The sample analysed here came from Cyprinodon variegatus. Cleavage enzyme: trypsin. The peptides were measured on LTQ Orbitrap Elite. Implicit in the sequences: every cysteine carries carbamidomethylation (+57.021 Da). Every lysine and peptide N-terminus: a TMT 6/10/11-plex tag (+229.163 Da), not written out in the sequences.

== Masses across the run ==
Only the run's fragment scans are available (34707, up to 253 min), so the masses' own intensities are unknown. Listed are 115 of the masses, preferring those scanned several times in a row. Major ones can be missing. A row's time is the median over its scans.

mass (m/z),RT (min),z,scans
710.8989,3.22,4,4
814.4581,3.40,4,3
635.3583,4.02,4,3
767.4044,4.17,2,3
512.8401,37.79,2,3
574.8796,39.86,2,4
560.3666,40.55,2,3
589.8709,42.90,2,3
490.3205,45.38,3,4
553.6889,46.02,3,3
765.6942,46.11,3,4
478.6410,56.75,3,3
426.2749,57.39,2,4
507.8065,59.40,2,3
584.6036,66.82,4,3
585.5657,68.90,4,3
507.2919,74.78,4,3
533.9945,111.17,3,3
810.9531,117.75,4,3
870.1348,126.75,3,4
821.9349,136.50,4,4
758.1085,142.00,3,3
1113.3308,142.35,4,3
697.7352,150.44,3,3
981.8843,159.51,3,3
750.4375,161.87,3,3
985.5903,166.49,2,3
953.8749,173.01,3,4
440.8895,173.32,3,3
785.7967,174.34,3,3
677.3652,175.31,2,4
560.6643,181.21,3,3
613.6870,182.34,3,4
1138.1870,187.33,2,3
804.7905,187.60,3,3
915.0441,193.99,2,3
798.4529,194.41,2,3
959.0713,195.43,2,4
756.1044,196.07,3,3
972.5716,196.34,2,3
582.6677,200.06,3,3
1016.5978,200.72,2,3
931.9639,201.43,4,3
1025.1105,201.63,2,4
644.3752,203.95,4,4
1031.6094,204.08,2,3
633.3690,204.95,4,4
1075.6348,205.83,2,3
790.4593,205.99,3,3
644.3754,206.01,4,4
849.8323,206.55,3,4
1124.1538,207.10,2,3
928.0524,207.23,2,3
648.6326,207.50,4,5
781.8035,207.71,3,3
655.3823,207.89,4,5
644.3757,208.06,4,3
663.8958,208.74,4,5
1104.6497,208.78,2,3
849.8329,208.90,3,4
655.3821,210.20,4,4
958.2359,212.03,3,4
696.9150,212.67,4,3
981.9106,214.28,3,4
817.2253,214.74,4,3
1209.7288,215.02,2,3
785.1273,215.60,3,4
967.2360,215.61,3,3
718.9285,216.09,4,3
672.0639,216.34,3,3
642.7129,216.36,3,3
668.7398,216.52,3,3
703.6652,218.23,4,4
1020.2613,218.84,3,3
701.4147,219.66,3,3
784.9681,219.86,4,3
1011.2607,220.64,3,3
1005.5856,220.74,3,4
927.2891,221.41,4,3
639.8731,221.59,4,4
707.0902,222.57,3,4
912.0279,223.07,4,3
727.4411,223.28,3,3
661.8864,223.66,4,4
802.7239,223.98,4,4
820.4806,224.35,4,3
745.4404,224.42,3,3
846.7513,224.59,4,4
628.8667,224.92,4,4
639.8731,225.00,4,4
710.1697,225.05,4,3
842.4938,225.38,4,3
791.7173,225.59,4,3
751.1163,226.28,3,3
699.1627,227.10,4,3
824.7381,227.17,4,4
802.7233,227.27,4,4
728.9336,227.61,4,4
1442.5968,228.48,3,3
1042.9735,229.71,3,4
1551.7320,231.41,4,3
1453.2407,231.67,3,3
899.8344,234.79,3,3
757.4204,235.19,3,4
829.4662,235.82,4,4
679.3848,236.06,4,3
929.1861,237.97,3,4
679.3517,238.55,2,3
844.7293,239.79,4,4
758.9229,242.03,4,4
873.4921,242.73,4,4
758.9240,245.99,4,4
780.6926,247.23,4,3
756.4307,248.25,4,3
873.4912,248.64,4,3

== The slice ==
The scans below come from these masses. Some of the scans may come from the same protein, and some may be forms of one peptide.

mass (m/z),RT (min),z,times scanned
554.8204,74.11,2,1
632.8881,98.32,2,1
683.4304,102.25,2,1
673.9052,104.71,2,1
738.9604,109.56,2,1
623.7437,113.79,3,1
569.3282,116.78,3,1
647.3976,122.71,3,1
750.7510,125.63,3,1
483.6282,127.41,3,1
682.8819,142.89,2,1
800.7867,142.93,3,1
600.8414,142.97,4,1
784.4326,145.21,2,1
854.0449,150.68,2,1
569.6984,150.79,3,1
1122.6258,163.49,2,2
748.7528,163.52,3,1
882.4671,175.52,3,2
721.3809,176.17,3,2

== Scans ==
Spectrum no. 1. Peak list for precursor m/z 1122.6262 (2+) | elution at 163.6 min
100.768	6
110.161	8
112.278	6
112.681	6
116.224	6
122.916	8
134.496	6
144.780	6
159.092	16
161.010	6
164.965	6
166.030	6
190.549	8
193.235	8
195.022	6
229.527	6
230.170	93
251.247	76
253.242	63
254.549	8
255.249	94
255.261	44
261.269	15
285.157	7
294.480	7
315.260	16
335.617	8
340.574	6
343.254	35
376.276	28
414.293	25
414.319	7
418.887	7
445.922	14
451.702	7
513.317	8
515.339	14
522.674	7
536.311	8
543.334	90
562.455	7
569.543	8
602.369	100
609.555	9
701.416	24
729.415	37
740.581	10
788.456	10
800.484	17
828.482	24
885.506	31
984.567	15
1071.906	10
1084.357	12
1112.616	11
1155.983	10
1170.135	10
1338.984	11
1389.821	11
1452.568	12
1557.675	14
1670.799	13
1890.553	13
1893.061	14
Annotated peaks: 376.276 is y(1) +K | 602.369 is y(3) +PE | 788.456 is y(4) +W | 343.254 is b(1) +L | 414.293 is b(2) +A | 543.334 is b(3) +E | 729.415 is b(4) +W | 828.482 is b(5) +V | 885.506 is b(6) +G | 984.567 is b(7) +V | 1112.616 is b(8) +Q | 315.260 is a(1) | 515.339 is a(3) | 701.416 is a(4) | 800.484 is a(5) | 285.157 is internal GVQ | 159.092 is imm W | 230.170 is intact tag
Candidate: LAEWVGVQSVSAWPEK, probability 0.99

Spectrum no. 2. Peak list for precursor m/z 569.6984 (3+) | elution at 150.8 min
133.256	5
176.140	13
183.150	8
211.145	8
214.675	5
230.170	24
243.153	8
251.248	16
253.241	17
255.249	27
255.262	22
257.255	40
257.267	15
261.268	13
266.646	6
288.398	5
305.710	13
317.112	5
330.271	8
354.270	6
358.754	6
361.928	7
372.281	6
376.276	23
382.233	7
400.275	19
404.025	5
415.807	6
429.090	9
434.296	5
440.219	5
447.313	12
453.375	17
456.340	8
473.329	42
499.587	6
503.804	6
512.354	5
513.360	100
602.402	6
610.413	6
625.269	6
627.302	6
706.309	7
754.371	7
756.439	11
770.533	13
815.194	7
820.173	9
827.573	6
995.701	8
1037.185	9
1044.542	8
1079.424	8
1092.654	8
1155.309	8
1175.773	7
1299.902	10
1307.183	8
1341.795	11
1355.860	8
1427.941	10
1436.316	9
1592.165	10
Annotated peaks: 376.276 is y(1) +K | 473.329 is y(2) +P | 400.275 is b(2) +GI | 513.360 is b(3) +L | 610.413 is b(4) +P | 756.439 is y(5)-H2O | 372.281 is a(2) | 230.170 is intact tag
Candidate: GILPPILAETPK, probability 0.90

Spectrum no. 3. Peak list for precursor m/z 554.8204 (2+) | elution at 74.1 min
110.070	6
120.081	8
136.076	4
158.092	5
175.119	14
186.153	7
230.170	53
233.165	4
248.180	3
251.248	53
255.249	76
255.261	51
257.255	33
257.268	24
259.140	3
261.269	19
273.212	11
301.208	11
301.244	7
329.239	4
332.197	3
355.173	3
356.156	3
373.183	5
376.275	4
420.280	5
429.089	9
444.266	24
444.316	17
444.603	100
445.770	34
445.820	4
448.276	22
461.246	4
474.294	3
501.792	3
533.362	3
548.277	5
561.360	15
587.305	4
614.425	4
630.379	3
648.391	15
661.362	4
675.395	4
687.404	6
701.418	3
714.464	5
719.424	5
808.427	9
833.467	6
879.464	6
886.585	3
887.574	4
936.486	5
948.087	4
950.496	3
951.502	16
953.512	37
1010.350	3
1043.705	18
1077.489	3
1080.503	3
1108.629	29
Annotated peaks: 175.119 is y(1) +R | 461.246 is y(4) +ANT | 548.277 is y(5) +S | 661.362 is y(6) +I | 808.427 is y(7) +F | 301.208 is b(1) +A | 448.276 is b(2) +F | 561.360 is b(3) +I | 648.391 is b(4) +S | 719.424 is b(5) +A | 833.467 is b(6) +N | 158.092 is y(1)-NH3 | 259.140 is y(2)-NH3 | 373.183 is y(3)-NH3 | 630.379 is b(4)-H2O | 701.418 is b(5)-H2O | 273.212 is a(1) | 420.280 is a(2) | 533.362 is a(3) | 1108.629 is precursor | 120.081 is imm F | 230.170 is intact tag
Candidate: AFISANTR, probability 0.99

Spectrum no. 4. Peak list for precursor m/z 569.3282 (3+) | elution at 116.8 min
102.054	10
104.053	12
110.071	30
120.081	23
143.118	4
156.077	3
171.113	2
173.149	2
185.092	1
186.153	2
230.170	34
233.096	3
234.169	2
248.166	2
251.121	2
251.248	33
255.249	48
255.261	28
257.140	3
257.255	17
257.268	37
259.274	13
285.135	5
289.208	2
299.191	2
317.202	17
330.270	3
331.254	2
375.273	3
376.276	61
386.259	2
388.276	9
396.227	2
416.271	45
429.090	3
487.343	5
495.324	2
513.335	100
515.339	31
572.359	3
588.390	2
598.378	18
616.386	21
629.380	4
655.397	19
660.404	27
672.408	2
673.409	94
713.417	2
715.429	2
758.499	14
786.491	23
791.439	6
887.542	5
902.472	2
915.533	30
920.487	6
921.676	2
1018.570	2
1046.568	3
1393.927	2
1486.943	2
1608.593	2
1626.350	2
Annotated peaks: 376.276 is y(1) +K | 513.335 is y(2) +H | 660.404 is y(3) +F | 791.439 is y(4) +M | 396.227 is y(4)^2+ | 920.487 is y(5) +E | 317.202 is b(1) +S | 416.271 is b(2) +V | 515.339 is b(3) +V | 616.386 is b(4) +T | 673.409 is b(5) +G | 786.491 is b(6) +I | 915.533 is b(7) +E | 1046.568 is b(8) +M | 495.324 is y(2)-H2O | 902.472 is y(5)-H2O | 598.378 is b(4)-H2O | 655.397 is b(5)-H2O | 289.208 is a(1) | 388.276 is a(2) | 487.343 is a(3) | 588.390 is a(4) | 758.499 is a(6) | 887.542 is a(7) | 143.118 is internal GI-CO | 171.113 is internal GI | 257.140 is internal FH-CO | 285.135 is internal FH | 102.054 is imm E | 104.053 is imm M | 110.071 is imm H | 120.081 is imm F | 230.170 is intact tag
Candidate: SVVTGIEMFHK, probability 0.99

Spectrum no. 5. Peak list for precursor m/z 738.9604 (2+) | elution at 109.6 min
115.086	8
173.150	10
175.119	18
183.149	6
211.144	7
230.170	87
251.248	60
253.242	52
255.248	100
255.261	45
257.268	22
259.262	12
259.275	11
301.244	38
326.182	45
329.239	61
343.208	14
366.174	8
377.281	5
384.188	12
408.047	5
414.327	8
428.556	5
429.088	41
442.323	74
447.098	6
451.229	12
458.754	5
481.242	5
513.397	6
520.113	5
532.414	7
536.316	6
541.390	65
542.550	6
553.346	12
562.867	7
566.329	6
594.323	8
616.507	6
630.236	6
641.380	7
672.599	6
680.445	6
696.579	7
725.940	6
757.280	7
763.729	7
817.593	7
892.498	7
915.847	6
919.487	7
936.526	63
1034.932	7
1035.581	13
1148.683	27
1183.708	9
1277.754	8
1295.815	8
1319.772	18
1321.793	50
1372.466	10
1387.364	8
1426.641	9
Annotated peaks: 175.119 is y(1) +R | 343.208 is y(3) +PA | 553.346 is y(5) +PL | 936.526 is y(9) | 1148.683 is y(11) +LV | 329.239 is b(1) +V | 442.323 is b(2) +L | 541.390 is b(3) +V | 326.182 is y(3)-NH3 | 536.316 is y(5)-NH3 | 566.329 is y(11)-NH3^2+ | 301.244 is a(1) | 414.327 is a(2) | 513.397 is a(3) | 384.188 is internal PQGT | 481.242 is internal PQGTP | 594.323 is internal PQGTPL | 230.170 is intact tag
Candidate: VLVPQGTPLPAR, probability 0.99

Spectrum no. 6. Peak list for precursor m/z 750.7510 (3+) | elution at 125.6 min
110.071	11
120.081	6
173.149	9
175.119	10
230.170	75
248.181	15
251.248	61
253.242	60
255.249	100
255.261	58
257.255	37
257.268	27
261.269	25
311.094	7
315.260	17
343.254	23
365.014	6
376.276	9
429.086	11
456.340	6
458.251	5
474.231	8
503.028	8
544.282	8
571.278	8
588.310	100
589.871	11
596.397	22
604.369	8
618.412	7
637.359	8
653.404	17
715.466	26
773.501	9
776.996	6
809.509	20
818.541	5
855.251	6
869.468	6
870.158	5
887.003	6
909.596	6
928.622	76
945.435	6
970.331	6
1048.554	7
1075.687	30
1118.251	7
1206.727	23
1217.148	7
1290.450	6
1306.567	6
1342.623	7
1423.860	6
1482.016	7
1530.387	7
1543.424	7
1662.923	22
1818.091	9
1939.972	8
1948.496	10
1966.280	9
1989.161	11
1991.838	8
Annotated peaks: 175.119 is y(1) +R | 588.310 is y(6) | 945.435 is y(10) | 343.254 is b(1) +I | 456.340 is b(2) +I | 928.622 is b(4) +KD | 1075.687 is b(5) +F | 1206.727 is b(6) +M | 653.404 is b(7)^2+ +V | 1662.923 is b(11) | 474.231 is y(5)-NH3 | 571.278 is y(6)-NH3 | 315.260 is a(1) | 120.081 is imm F | 230.170 is intact tag
Candidate: IIKDFMVQGGDPTGTGR, probability 0.99

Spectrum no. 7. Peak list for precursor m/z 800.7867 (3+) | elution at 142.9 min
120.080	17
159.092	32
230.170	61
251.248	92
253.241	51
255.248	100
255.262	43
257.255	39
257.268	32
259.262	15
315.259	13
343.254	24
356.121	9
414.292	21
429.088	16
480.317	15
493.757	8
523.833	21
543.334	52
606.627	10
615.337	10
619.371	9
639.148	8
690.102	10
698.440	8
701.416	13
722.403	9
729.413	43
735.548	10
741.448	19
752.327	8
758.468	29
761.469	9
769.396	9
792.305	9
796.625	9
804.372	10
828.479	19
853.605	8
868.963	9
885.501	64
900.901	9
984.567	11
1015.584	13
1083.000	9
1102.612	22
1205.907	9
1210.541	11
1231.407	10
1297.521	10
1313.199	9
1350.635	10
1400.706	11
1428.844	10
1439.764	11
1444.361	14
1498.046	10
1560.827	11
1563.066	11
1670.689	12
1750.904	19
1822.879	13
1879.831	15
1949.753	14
Relative to scan 1, this peptide measures about 156.10 Da heavier. Shared peaks include scan 1's b(1), b(2), b(3), b(4), b(5), b(6) and b(7). Moved by the same mass: that scan's y(3) to 758.468 (y(4) here).
Annotated peaks: 758.468 is y(4) | 1015.584 is y(6) +AW | 1102.612 is y(7) +S | 343.254 is b(1) +L | 414.292 is b(2) +A | 543.334 is b(3) +E | 729.413 is b(4) +W | 828.479 is b(5) +V | 885.501 is b(6) +G | 984.567 is b(7) +V | 741.448 is y(4)-NH3 | 1439.764 is b(12)-NH3 | 315.259 is a(1) | 701.416 is a(4) | 159.092 is imm W | 230.170 is intact tag
Candidate: LAEWVGVQSVSAWPEKR, probability 0.99

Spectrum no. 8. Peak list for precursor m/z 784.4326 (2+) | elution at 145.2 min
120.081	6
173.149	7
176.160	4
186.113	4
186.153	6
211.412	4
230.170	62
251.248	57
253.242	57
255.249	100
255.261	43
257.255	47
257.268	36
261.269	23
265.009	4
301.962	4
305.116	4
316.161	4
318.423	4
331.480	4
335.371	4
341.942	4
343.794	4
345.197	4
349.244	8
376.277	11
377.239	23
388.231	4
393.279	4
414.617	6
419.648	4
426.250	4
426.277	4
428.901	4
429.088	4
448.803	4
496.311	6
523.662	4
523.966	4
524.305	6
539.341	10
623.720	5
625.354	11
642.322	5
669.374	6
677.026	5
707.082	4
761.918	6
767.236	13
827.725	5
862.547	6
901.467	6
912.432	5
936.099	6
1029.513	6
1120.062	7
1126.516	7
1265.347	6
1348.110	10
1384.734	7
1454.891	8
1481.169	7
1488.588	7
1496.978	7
Annotated peaks: 376.277 is y(1) +K | 539.341 is y(2) +Y | 377.239 is b(1) +F | 524.305 is b(2) +F | 625.354 is b(3) +T | 901.467 is b(5) +FE | 1029.513 is b(6) +Q | 349.244 is a(1) | 496.311 is a(2) | 120.081 is imm F | 230.170 is intact tag
Candidate: FFTFEQYK, probability 0.90

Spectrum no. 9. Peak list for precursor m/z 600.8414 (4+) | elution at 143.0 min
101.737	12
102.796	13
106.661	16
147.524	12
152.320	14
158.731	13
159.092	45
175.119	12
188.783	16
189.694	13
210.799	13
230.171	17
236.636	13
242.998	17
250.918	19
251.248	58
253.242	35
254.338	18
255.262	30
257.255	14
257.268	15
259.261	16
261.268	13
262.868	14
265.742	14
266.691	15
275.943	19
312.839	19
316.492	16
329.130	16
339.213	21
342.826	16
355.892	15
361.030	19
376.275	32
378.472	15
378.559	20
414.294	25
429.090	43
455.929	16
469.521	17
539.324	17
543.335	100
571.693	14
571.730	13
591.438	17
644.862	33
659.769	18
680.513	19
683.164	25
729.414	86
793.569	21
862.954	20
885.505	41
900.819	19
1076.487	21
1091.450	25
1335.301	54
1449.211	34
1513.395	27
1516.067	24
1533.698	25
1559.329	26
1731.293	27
Same neutral mass as scan 7, in a different charge state and at about the same time. The peaks in common include scan 7's b(2), b(3), b(4) and b(6).
Annotated peaks: 175.119 is y(1) +R | 266.691 is y(2)^2+ +K | 644.862 is y(9)^2+ | 414.294 is b(2) +LA | 543.335 is b(3) +E | 729.414 is b(4) +W | 885.505 is b(6) +VG | 159.092 is imm W | 230.171 is intact tag
Candidate: LAEWVGVQSVSAWPEKR, probability 0.90

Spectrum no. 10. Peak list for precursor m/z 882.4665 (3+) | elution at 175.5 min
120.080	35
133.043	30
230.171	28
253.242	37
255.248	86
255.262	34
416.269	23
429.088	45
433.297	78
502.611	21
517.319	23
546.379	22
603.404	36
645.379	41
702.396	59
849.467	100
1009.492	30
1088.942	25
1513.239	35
Annotated peaks: 433.297 is y(2) +GK | 546.379 is y(3) +I | 603.404 is y(4) +G | 416.269 is b(2) +SV | 517.319 is b(3) +T | 645.379 is b(4) +Q | 702.396 is b(5) +G | 849.467 is b(6) +F | 1009.492 is b(7) +C | 120.080 is imm F | 133.043 is imm C(cam) | 230.171 is intact tag
Candidate: SVTQGFCFNILCVGETGIGK, probability 0.90

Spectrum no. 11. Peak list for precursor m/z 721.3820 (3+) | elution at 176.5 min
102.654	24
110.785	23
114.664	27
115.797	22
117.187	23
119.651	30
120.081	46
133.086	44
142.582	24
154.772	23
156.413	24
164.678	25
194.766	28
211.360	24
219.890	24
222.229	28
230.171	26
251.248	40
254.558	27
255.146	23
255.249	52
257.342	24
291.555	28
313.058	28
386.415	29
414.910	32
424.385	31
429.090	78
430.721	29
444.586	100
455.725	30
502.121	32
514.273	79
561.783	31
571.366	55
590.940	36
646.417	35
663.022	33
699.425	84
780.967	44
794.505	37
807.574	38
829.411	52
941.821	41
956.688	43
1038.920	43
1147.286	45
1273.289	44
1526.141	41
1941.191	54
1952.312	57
Annotated peaks: 514.273 is y(4) | 829.411 is y(7) +SLD | 571.366 is b(3) +LVE | 699.425 is b(4) +Q | 255.146 is y(2)-NH3 | 120.081 is imm F | 230.171 is intact tag
Candidate: LVEQFGPWFSLDQNPR, probability 0.90

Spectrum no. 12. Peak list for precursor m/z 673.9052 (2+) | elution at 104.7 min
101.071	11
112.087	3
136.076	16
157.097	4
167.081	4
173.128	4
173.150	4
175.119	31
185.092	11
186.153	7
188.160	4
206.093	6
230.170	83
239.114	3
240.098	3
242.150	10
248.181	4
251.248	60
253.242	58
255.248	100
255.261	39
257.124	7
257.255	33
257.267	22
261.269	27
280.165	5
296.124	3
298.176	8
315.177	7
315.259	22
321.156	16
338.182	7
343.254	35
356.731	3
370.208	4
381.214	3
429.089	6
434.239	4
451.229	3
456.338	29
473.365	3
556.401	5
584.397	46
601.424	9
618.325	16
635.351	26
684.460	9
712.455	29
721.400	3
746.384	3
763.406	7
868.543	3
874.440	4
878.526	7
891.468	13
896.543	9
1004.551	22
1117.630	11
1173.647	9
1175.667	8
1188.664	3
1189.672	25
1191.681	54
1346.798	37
Annotated peaks: 175.119 is y(1) +R | 338.182 is y(2) +Y | 635.351 is y(5) +PSI | 763.406 is y(6) +Q | 891.468 is y(7) +Q | 1004.551 is y(8) +L | 343.254 is b(1) +L | 456.338 is b(2) +L | 584.397 is b(3) +Q | 712.455 is b(4) +Q | 896.543 is b(6) +PS | 321.156 is y(2)-NH3 | 434.239 is y(3)-NH3 | 618.325 is y(5)-NH3 | 746.384 is y(6)-NH3 | 874.440 is y(7)-NH3 | 878.526 is b(6)-H2O | 315.259 is a(1) | 556.401 is a(3) | 684.460 is a(4) | 868.543 is a(6) | 1346.798 is precursor | 280.165 is internal PSI-H2O | 298.176 is internal PSI | 370.208 is internal LQQ | 101.071 is imm Q | 112.087 is imm R-NH3 | 136.076 is imm Y | 230.170 is intact tag
Candidate: LLQQPSIYR, probability 0.99

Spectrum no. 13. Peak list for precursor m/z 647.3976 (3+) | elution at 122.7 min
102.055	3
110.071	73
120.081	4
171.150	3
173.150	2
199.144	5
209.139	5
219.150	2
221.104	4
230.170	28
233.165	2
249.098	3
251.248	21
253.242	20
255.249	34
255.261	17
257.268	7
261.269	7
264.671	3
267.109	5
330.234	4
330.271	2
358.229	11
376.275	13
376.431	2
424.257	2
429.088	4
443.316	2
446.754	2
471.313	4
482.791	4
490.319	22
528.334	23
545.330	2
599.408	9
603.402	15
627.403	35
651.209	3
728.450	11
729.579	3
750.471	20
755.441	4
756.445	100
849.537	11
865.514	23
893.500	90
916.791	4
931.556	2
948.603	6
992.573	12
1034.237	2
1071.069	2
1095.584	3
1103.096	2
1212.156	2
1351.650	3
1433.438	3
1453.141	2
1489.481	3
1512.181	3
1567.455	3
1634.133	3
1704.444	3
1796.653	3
Annotated peaks: 376.275 is y(1) +K | 490.319 is y(2) +N | 603.402 is y(3) +I | 750.471 is y(4) +F | 849.537 is y(5) +V | 948.603 is y(6) +V | 358.229 is b(1) +Q | 471.313 is b(2) +I | 528.334 is b(3) +G | 627.403 is b(4) +V | 756.445 is b(5) +E | 893.500 is b(6) +H | 992.573 is b(7) +V | 330.234 is a(1) | 443.316 is a(2) | 599.408 is a(4) | 728.450 is a(5) | 865.514 is a(6) | 171.150 is internal VV-CO | 199.144 is internal VV | 249.098 is internal EH-H2O | 267.109 is internal EH | 102.055 is imm E | 110.071 is imm H | 120.081 is imm F | 230.170 is intact tag
Candidate: QIGVEHVVVFINK, probability 0.99

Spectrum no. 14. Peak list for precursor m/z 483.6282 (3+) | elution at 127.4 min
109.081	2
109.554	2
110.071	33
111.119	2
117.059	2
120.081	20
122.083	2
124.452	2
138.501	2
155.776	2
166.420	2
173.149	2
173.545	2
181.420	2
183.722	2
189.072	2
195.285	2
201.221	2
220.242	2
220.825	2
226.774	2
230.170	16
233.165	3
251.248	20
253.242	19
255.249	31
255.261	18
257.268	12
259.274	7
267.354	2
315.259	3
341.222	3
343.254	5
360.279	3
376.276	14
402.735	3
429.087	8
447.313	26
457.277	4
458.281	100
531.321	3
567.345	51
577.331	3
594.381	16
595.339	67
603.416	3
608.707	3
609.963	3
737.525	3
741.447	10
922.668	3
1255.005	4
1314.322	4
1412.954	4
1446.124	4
Annotated peaks: 376.276 is y(1) +K | 447.313 is y(2) +A | 594.381 is y(3) +F | 741.447 is y(4) +F | 343.254 is b(1) +L | 458.281 is b(2) +D | 595.339 is b(3) +H | 577.331 is b(3)-H2O | 315.259 is a(1) | 567.345 is a(3) | 110.071 is imm H | 120.081 is imm F | 230.170 is intact tag
Candidate: LDHIFFAK, probability 0.98

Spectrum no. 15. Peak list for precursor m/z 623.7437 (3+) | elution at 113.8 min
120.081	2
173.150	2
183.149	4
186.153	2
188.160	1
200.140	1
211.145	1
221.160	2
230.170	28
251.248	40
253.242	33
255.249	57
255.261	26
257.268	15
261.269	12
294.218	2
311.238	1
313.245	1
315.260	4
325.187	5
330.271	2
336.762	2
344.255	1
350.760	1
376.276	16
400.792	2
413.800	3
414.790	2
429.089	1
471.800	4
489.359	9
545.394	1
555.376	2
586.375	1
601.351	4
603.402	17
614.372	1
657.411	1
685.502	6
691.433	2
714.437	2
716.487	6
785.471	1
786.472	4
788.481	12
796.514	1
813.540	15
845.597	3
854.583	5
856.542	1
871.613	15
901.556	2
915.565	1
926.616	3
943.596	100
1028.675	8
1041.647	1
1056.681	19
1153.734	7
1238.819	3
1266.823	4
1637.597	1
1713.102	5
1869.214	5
Annotated peaks: 376.276 is y(1) +K | 489.359 is y(2) +I | 603.402 is y(3) +N | 716.487 is y(4) +I | 813.540 is y(5) +P | 926.616 is y(6) +L | 1041.647 is y(7) +D | 350.760 is b(2)^2+ +IK | 414.790 is b(3)^2+ +Q | 943.596 is b(4) +D | 1056.681 is b(5) +L | 1153.734 is b(6) +P | 1266.823 is b(7) +I | 586.375 is y(3)-NH3 | 796.514 is y(5)-NH3 | 315.260 is a(1) | 1238.819 is a(7) | 1869.214 is precursor | 325.187 is internal PIN | 601.351 is internal KQD | 714.437 is internal KQDL | 230.170 is intact tag
Candidate: IKQDLPINIK, probability 0.99

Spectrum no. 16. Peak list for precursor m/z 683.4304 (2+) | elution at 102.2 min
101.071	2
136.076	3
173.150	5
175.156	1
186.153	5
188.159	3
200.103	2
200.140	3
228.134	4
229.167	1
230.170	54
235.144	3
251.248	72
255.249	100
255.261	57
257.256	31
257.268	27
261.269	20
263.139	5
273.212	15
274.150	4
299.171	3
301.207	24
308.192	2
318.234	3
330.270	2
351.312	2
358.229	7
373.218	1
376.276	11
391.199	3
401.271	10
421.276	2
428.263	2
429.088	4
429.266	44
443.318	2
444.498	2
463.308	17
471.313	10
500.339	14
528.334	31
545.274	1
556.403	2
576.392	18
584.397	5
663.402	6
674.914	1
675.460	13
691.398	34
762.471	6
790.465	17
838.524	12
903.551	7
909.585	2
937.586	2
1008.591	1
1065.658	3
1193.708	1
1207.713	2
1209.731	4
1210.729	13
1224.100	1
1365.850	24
Annotated peaks: 376.276 is y(1) +K | 463.308 is y(2) +S | 576.392 is y(3) +L | 675.460 is y(4) +V | 838.524 is y(5) +Y | 937.586 is y(6) +V | 1065.658 is y(7) +Q | 301.207 is b(1) +A | 429.266 is b(2) +Q | 528.334 is b(3) +V | 691.398 is b(4) +Y | 790.465 is b(5) +V | 903.551 is b(6) +L | 273.212 is a(1) | 401.271 is a(2) | 500.339 is a(3) | 663.402 is a(4) | 762.471 is a(5) | 674.914 is precursor-NH3^2+ | 1365.850 is precursor | 391.199 is internal QVY | 101.071 is imm Q | 136.076 is imm Y | 230.170 is intact tag
Candidate: AQVYVLSK, probability 0.99

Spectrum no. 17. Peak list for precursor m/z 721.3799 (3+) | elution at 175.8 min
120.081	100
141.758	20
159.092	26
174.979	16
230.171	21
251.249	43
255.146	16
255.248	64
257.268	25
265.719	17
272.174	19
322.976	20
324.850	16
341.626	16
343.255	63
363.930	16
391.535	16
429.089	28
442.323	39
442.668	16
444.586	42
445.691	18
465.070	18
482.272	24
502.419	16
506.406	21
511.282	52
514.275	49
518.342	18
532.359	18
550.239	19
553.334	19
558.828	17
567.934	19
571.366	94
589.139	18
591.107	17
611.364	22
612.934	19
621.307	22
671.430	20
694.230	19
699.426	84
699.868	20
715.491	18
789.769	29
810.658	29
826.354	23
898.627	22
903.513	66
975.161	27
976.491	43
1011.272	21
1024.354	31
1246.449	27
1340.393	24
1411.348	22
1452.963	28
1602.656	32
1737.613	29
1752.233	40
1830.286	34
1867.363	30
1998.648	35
Same precursor as scan 11. The peaks in common include scan 11's b(3), b(4) and y(4).
Annotated peaks: 272.174 is y(2) +PR | 514.275 is y(4) +QN | 976.491 is y(8) | 343.255 is b(1) +L | 442.323 is b(2) +V | 571.366 is b(3) +E | 699.426 is b(4) +Q | 903.513 is b(6) +FG | 255.146 is y(2)-NH3 | 621.307 is y(10)-H2O^2+ | 671.430 is a(4) | 120.081 is imm F | 159.092 is imm W | 230.171 is intact tag
Candidate: LVEQFGPWFSLDQNPR, probability 0.99

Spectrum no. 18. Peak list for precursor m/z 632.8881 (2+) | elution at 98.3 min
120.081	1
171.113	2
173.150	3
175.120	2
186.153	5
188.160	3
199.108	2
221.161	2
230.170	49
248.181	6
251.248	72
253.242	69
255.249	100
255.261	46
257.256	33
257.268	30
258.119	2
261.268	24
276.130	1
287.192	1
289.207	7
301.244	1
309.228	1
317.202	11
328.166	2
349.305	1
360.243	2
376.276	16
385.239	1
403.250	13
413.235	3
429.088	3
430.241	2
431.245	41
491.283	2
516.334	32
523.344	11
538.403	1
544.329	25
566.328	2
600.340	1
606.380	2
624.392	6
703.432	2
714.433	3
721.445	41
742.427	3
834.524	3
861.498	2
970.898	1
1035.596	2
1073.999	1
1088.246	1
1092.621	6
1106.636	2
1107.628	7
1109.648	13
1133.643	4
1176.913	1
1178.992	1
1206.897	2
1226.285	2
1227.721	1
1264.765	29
Annotated peaks: 376.276 is y(1) +K | 523.344 is y(2) +F | 624.392 is y(3) +T | 721.445 is y(4) +P | 834.524 is y(5) +L | 317.202 is b(1) +S | 431.245 is b(2) +N | 544.329 is b(3) +L | 742.427 is b(5) +PT | 606.380 is y(3)-H2O | 703.432 is y(4)-H2O | 413.235 is b(2)-H2O | 289.207 is a(1) | 403.250 is a(2) | 516.334 is a(3) | 714.433 is a(5) | 1264.765 is precursor | 120.081 is imm F | 230.170 is intact tag
Candidate: SNLPTFK, probability 0.99

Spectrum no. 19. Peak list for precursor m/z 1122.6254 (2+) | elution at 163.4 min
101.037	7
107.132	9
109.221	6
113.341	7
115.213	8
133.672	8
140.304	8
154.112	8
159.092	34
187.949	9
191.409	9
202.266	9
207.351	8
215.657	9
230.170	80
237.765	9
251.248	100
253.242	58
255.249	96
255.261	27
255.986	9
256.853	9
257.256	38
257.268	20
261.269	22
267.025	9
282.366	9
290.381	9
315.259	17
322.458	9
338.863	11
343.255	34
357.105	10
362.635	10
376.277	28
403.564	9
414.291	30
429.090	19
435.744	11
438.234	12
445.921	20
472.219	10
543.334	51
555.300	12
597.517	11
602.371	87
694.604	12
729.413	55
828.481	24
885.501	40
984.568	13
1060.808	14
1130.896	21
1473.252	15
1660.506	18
The same precursor as scan 1 and at about the same time. Shared peaks include scan 1's b(2), b(3), b(4), b(5), b(6), b(7), y(1) and y(3).
Annotated peaks: 376.277 is y(1) +K | 602.371 is y(3) +PE | 343.255 is b(1) +L | 414.291 is b(2) +A | 543.334 is b(3) +E | 729.413 is b(4) +W | 828.481 is b(5) +V | 885.501 is b(6) +G | 984.568 is b(7) +V | 315.259 is a(1) | 472.219 is internal EWVG | 159.092 is imm W | 230.170 is intact tag
Candidate: LAEWVGVQSVSAWPEK, probability 0.99

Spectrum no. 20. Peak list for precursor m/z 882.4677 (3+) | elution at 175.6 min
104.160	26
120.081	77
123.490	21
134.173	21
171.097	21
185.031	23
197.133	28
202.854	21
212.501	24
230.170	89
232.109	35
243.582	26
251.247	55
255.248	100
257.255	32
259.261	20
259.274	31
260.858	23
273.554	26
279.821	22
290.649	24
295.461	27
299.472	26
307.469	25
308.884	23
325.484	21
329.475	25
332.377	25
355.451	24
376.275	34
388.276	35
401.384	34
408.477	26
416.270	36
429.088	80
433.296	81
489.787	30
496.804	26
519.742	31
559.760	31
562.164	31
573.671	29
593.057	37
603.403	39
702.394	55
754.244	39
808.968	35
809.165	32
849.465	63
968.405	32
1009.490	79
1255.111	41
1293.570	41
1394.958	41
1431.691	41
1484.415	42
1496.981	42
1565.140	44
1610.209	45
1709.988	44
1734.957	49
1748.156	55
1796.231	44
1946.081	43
Same precursor as scan 10 and at about the same time. The peaks in common include that scan's b(2), b(5), b(6), b(7), y(2) and y(4).
Annotated peaks: 376.275 is y(1) +K | 433.296 is y(2) +G | 603.403 is y(4) +GI | 416.270 is b(2) +SV | 702.394 is b(5) +TQG | 849.465 is b(6) +F | 1009.490 is b(7) +C | 388.276 is a(2) | 120.081 is imm F | 230.170 is intact tag
Candidate: SVTQGFCFNILCVGETGIGK, probability 0.90

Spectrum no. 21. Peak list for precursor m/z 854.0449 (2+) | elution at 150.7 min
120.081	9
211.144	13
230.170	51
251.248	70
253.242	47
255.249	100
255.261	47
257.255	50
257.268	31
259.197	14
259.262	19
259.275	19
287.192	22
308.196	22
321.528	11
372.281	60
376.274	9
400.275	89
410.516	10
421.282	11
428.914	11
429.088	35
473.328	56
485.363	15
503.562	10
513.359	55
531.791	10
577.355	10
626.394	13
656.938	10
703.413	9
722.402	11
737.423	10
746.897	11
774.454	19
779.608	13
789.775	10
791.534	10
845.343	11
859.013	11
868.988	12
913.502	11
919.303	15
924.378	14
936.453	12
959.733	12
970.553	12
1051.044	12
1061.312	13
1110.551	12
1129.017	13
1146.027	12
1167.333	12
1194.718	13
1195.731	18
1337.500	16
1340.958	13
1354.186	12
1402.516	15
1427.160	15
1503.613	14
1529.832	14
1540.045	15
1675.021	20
The same neutral mass as scan 2, at another charge and at about the same time. The peaks in common include scan 2's b(2), b(3), y(1) and y(2).
Annotated peaks: 376.274 is y(1) +K | 473.328 is y(2) +P | 703.413 is y(4) +ET | 774.454 is y(5) +A | 1194.718 is y(9) | 287.192 is b(1) +G | 400.275 is b(2) +I | 513.359 is b(3) +L | 259.197 is a(1) | 372.281 is a(2) | 485.363 is a(3) | 308.196 is internal LPP | 421.282 is internal ILPP | 230.170 is intact tag | 1195.731 is y(9) isotope
Candidate: GILPPILAETPK, probability 0.99

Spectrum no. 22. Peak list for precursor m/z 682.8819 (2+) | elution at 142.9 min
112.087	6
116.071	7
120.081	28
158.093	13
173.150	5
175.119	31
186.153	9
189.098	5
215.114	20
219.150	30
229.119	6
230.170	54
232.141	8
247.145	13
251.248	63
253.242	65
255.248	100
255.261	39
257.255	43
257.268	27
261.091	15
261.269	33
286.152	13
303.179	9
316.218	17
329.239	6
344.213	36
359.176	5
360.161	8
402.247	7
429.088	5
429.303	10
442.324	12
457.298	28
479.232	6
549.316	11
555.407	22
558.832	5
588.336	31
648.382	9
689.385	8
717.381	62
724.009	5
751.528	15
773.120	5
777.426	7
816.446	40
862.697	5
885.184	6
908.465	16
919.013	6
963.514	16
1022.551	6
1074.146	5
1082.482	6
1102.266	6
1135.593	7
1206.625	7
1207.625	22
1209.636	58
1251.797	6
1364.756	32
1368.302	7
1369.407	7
Annotated peaks: 175.119 is y(1) +R | 232.141 is y(2) +G | 303.179 is y(3) +A | 402.247 is y(4) +V | 549.316 is y(5) +F | 648.382 is y(6) +V | 777.426 is y(7) +E | 908.465 is y(8) +M | 344.213 is b(1) +N | 457.298 is b(2) +I | 588.336 is b(3) +M | 717.381 is b(4) +E | 816.446 is b(5) +V | 963.514 is b(6) +F | 158.093 is y(1)-NH3 | 215.114 is y(2)-NH3 | 286.152 is y(3)-NH3 | 316.218 is a(1) | 429.303 is a(2) | 689.385 is a(4) | 1364.756 is precursor | 360.161 is internal MEV | 112.087 is imm R-NH3 | 120.081 is imm F | 230.170 is intact tag
Candidate: NIMEVFVAGR, probability 0.99

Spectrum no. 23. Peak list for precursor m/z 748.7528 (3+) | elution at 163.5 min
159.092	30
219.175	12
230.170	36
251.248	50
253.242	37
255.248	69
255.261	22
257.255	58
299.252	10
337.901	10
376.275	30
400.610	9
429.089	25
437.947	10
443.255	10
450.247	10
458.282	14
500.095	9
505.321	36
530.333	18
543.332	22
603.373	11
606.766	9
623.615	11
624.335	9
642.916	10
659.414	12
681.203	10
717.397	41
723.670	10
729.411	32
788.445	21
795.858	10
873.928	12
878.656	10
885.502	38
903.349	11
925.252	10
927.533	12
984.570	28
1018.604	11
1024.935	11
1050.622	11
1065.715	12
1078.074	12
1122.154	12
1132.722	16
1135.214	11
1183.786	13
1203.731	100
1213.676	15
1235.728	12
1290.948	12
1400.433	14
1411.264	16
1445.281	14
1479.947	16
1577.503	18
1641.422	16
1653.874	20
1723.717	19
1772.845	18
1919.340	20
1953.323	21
Same neutral mass as scan 19, in a different charge state and at about the same time. Recurring here: that scan's b(3), b(4), b(6), b(7) and y(1).
Annotated peaks: 376.275 is y(1) +K | 505.321 is y(2) +E | 788.445 is y(4) +WP | 543.332 is b(3) +LAE | 729.411 is b(4) +W | 885.502 is b(6) +VG | 984.570 is b(7) +V | 159.092 is imm W | 230.170 is intact tag
Candidate: LAEWVGVQSVSAWPEK, probability 0.90

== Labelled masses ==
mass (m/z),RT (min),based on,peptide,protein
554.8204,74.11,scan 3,AFISANTR,Phospholipase B-like (A0A3Q2CUI0)
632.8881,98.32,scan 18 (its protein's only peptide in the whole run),SNLPTFK,Sorting nexin 6 (A0A3Q2FMF5) (rests on one peptide)
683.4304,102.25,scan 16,AQVYVLSK,Elongation factor Tu (A0A3Q2GD18)
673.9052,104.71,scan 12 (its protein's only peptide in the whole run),LLQQPSIYR,ethanolamine kinase (A0A3Q2GK70) (rests on one peptide)
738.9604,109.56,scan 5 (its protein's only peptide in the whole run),VLVPQGTPLPAR,Heat shock 70 kDa protein 14 (A0A3Q2CFK8) (rests on one peptide)
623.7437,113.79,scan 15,IKQDLPINIK,Cytosolic non-specific dipeptidase (A0A3Q2FMK7)
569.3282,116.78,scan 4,SVVTGIEMFHK,Elongation factor Tu (A0A3Q2GD18)
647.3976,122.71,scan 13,QIGVEHVVVFINK,Elongation factor Tu (A0A3Q2GD18)
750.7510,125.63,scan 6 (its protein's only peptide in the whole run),IIKDFMVQGGDPTGTGR,Peptidyl-prolyl cis-trans isomerase (A0A3Q2CRR9) (rests on one peptide)
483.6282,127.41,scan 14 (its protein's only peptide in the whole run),LDHIFFAK,Ubiquitin carboxyl-terminal hydrolase (A0A3Q2D613) (rests on one peptide)
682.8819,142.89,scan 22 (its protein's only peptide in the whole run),NIMEVFVAGR,Guanine deaminase (A0A3Q2FQQ5) (rests on one peptide)
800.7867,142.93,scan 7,LAEWVGVQSVSAWPEKR,Cytosolic non-specific dipeptidase (A0A3Q2FMK7)
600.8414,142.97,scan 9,LAEWVGVQSVSAWPEKR,Cytosolic non-specific dipeptidase (A0A3Q2FMK7)
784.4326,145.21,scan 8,FFTFEQYK,Mitochondrial 2-oxodicarboxylate carrier (A0A3Q2C8P1)
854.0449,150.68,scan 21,GILPPILAETPK,Mitochondrial 2-oxodicarboxylate carrier (A0A3Q2C8P1)
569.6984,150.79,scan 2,GILPPILAETPK,Mitochondrial 2-oxodicarboxylate carrier (A0A3Q2C8P1)
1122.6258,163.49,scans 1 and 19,LAEWVGVQSVSAWPEK,Cytosolic non-specific dipeptidase (A0A3Q2FMK7)
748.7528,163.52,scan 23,LAEWVGVQSVSAWPEK,Cytosolic non-specific dipeptidase (A0A3Q2FMK7)
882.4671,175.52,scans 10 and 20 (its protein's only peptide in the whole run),SVTQGFCFNILCVGETGIGK,Septin (A0A3Q2FIB7) (rests on one peptide)
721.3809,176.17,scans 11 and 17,LVEQFGPWFSLDQNPR,Phospholipase B-like (A0A3Q2CUI0)

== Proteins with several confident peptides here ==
- Scans 1, 7, 9, 15, 19 and 23: 3 peptides of Cytosolic non-specific dipeptidase (A0A3Q2FMK7). These scans cover residues 22-38 and 150-159 of its 474 residues.
- Scans 2, 8 and 21: 2 peptides of Mitochondrial 2-oxodicarboxylate carrier (A0A3Q2C8P1). These scans cover residues 73-84 and 89-96 of its 297 residues.
- Scans 3, 11 and 17: 2 peptides of Phospholipase B-like (A0A3Q2CUI0). These scans cover residues 134-141 and 419-434 of its 566 residues.
- Scans 4, 13 and 16: 3 peptides of Elongation factor Tu (A0A3Q2GD18). These scans cover residues 165-177, 296-306 and 349-356 of its 446 residues.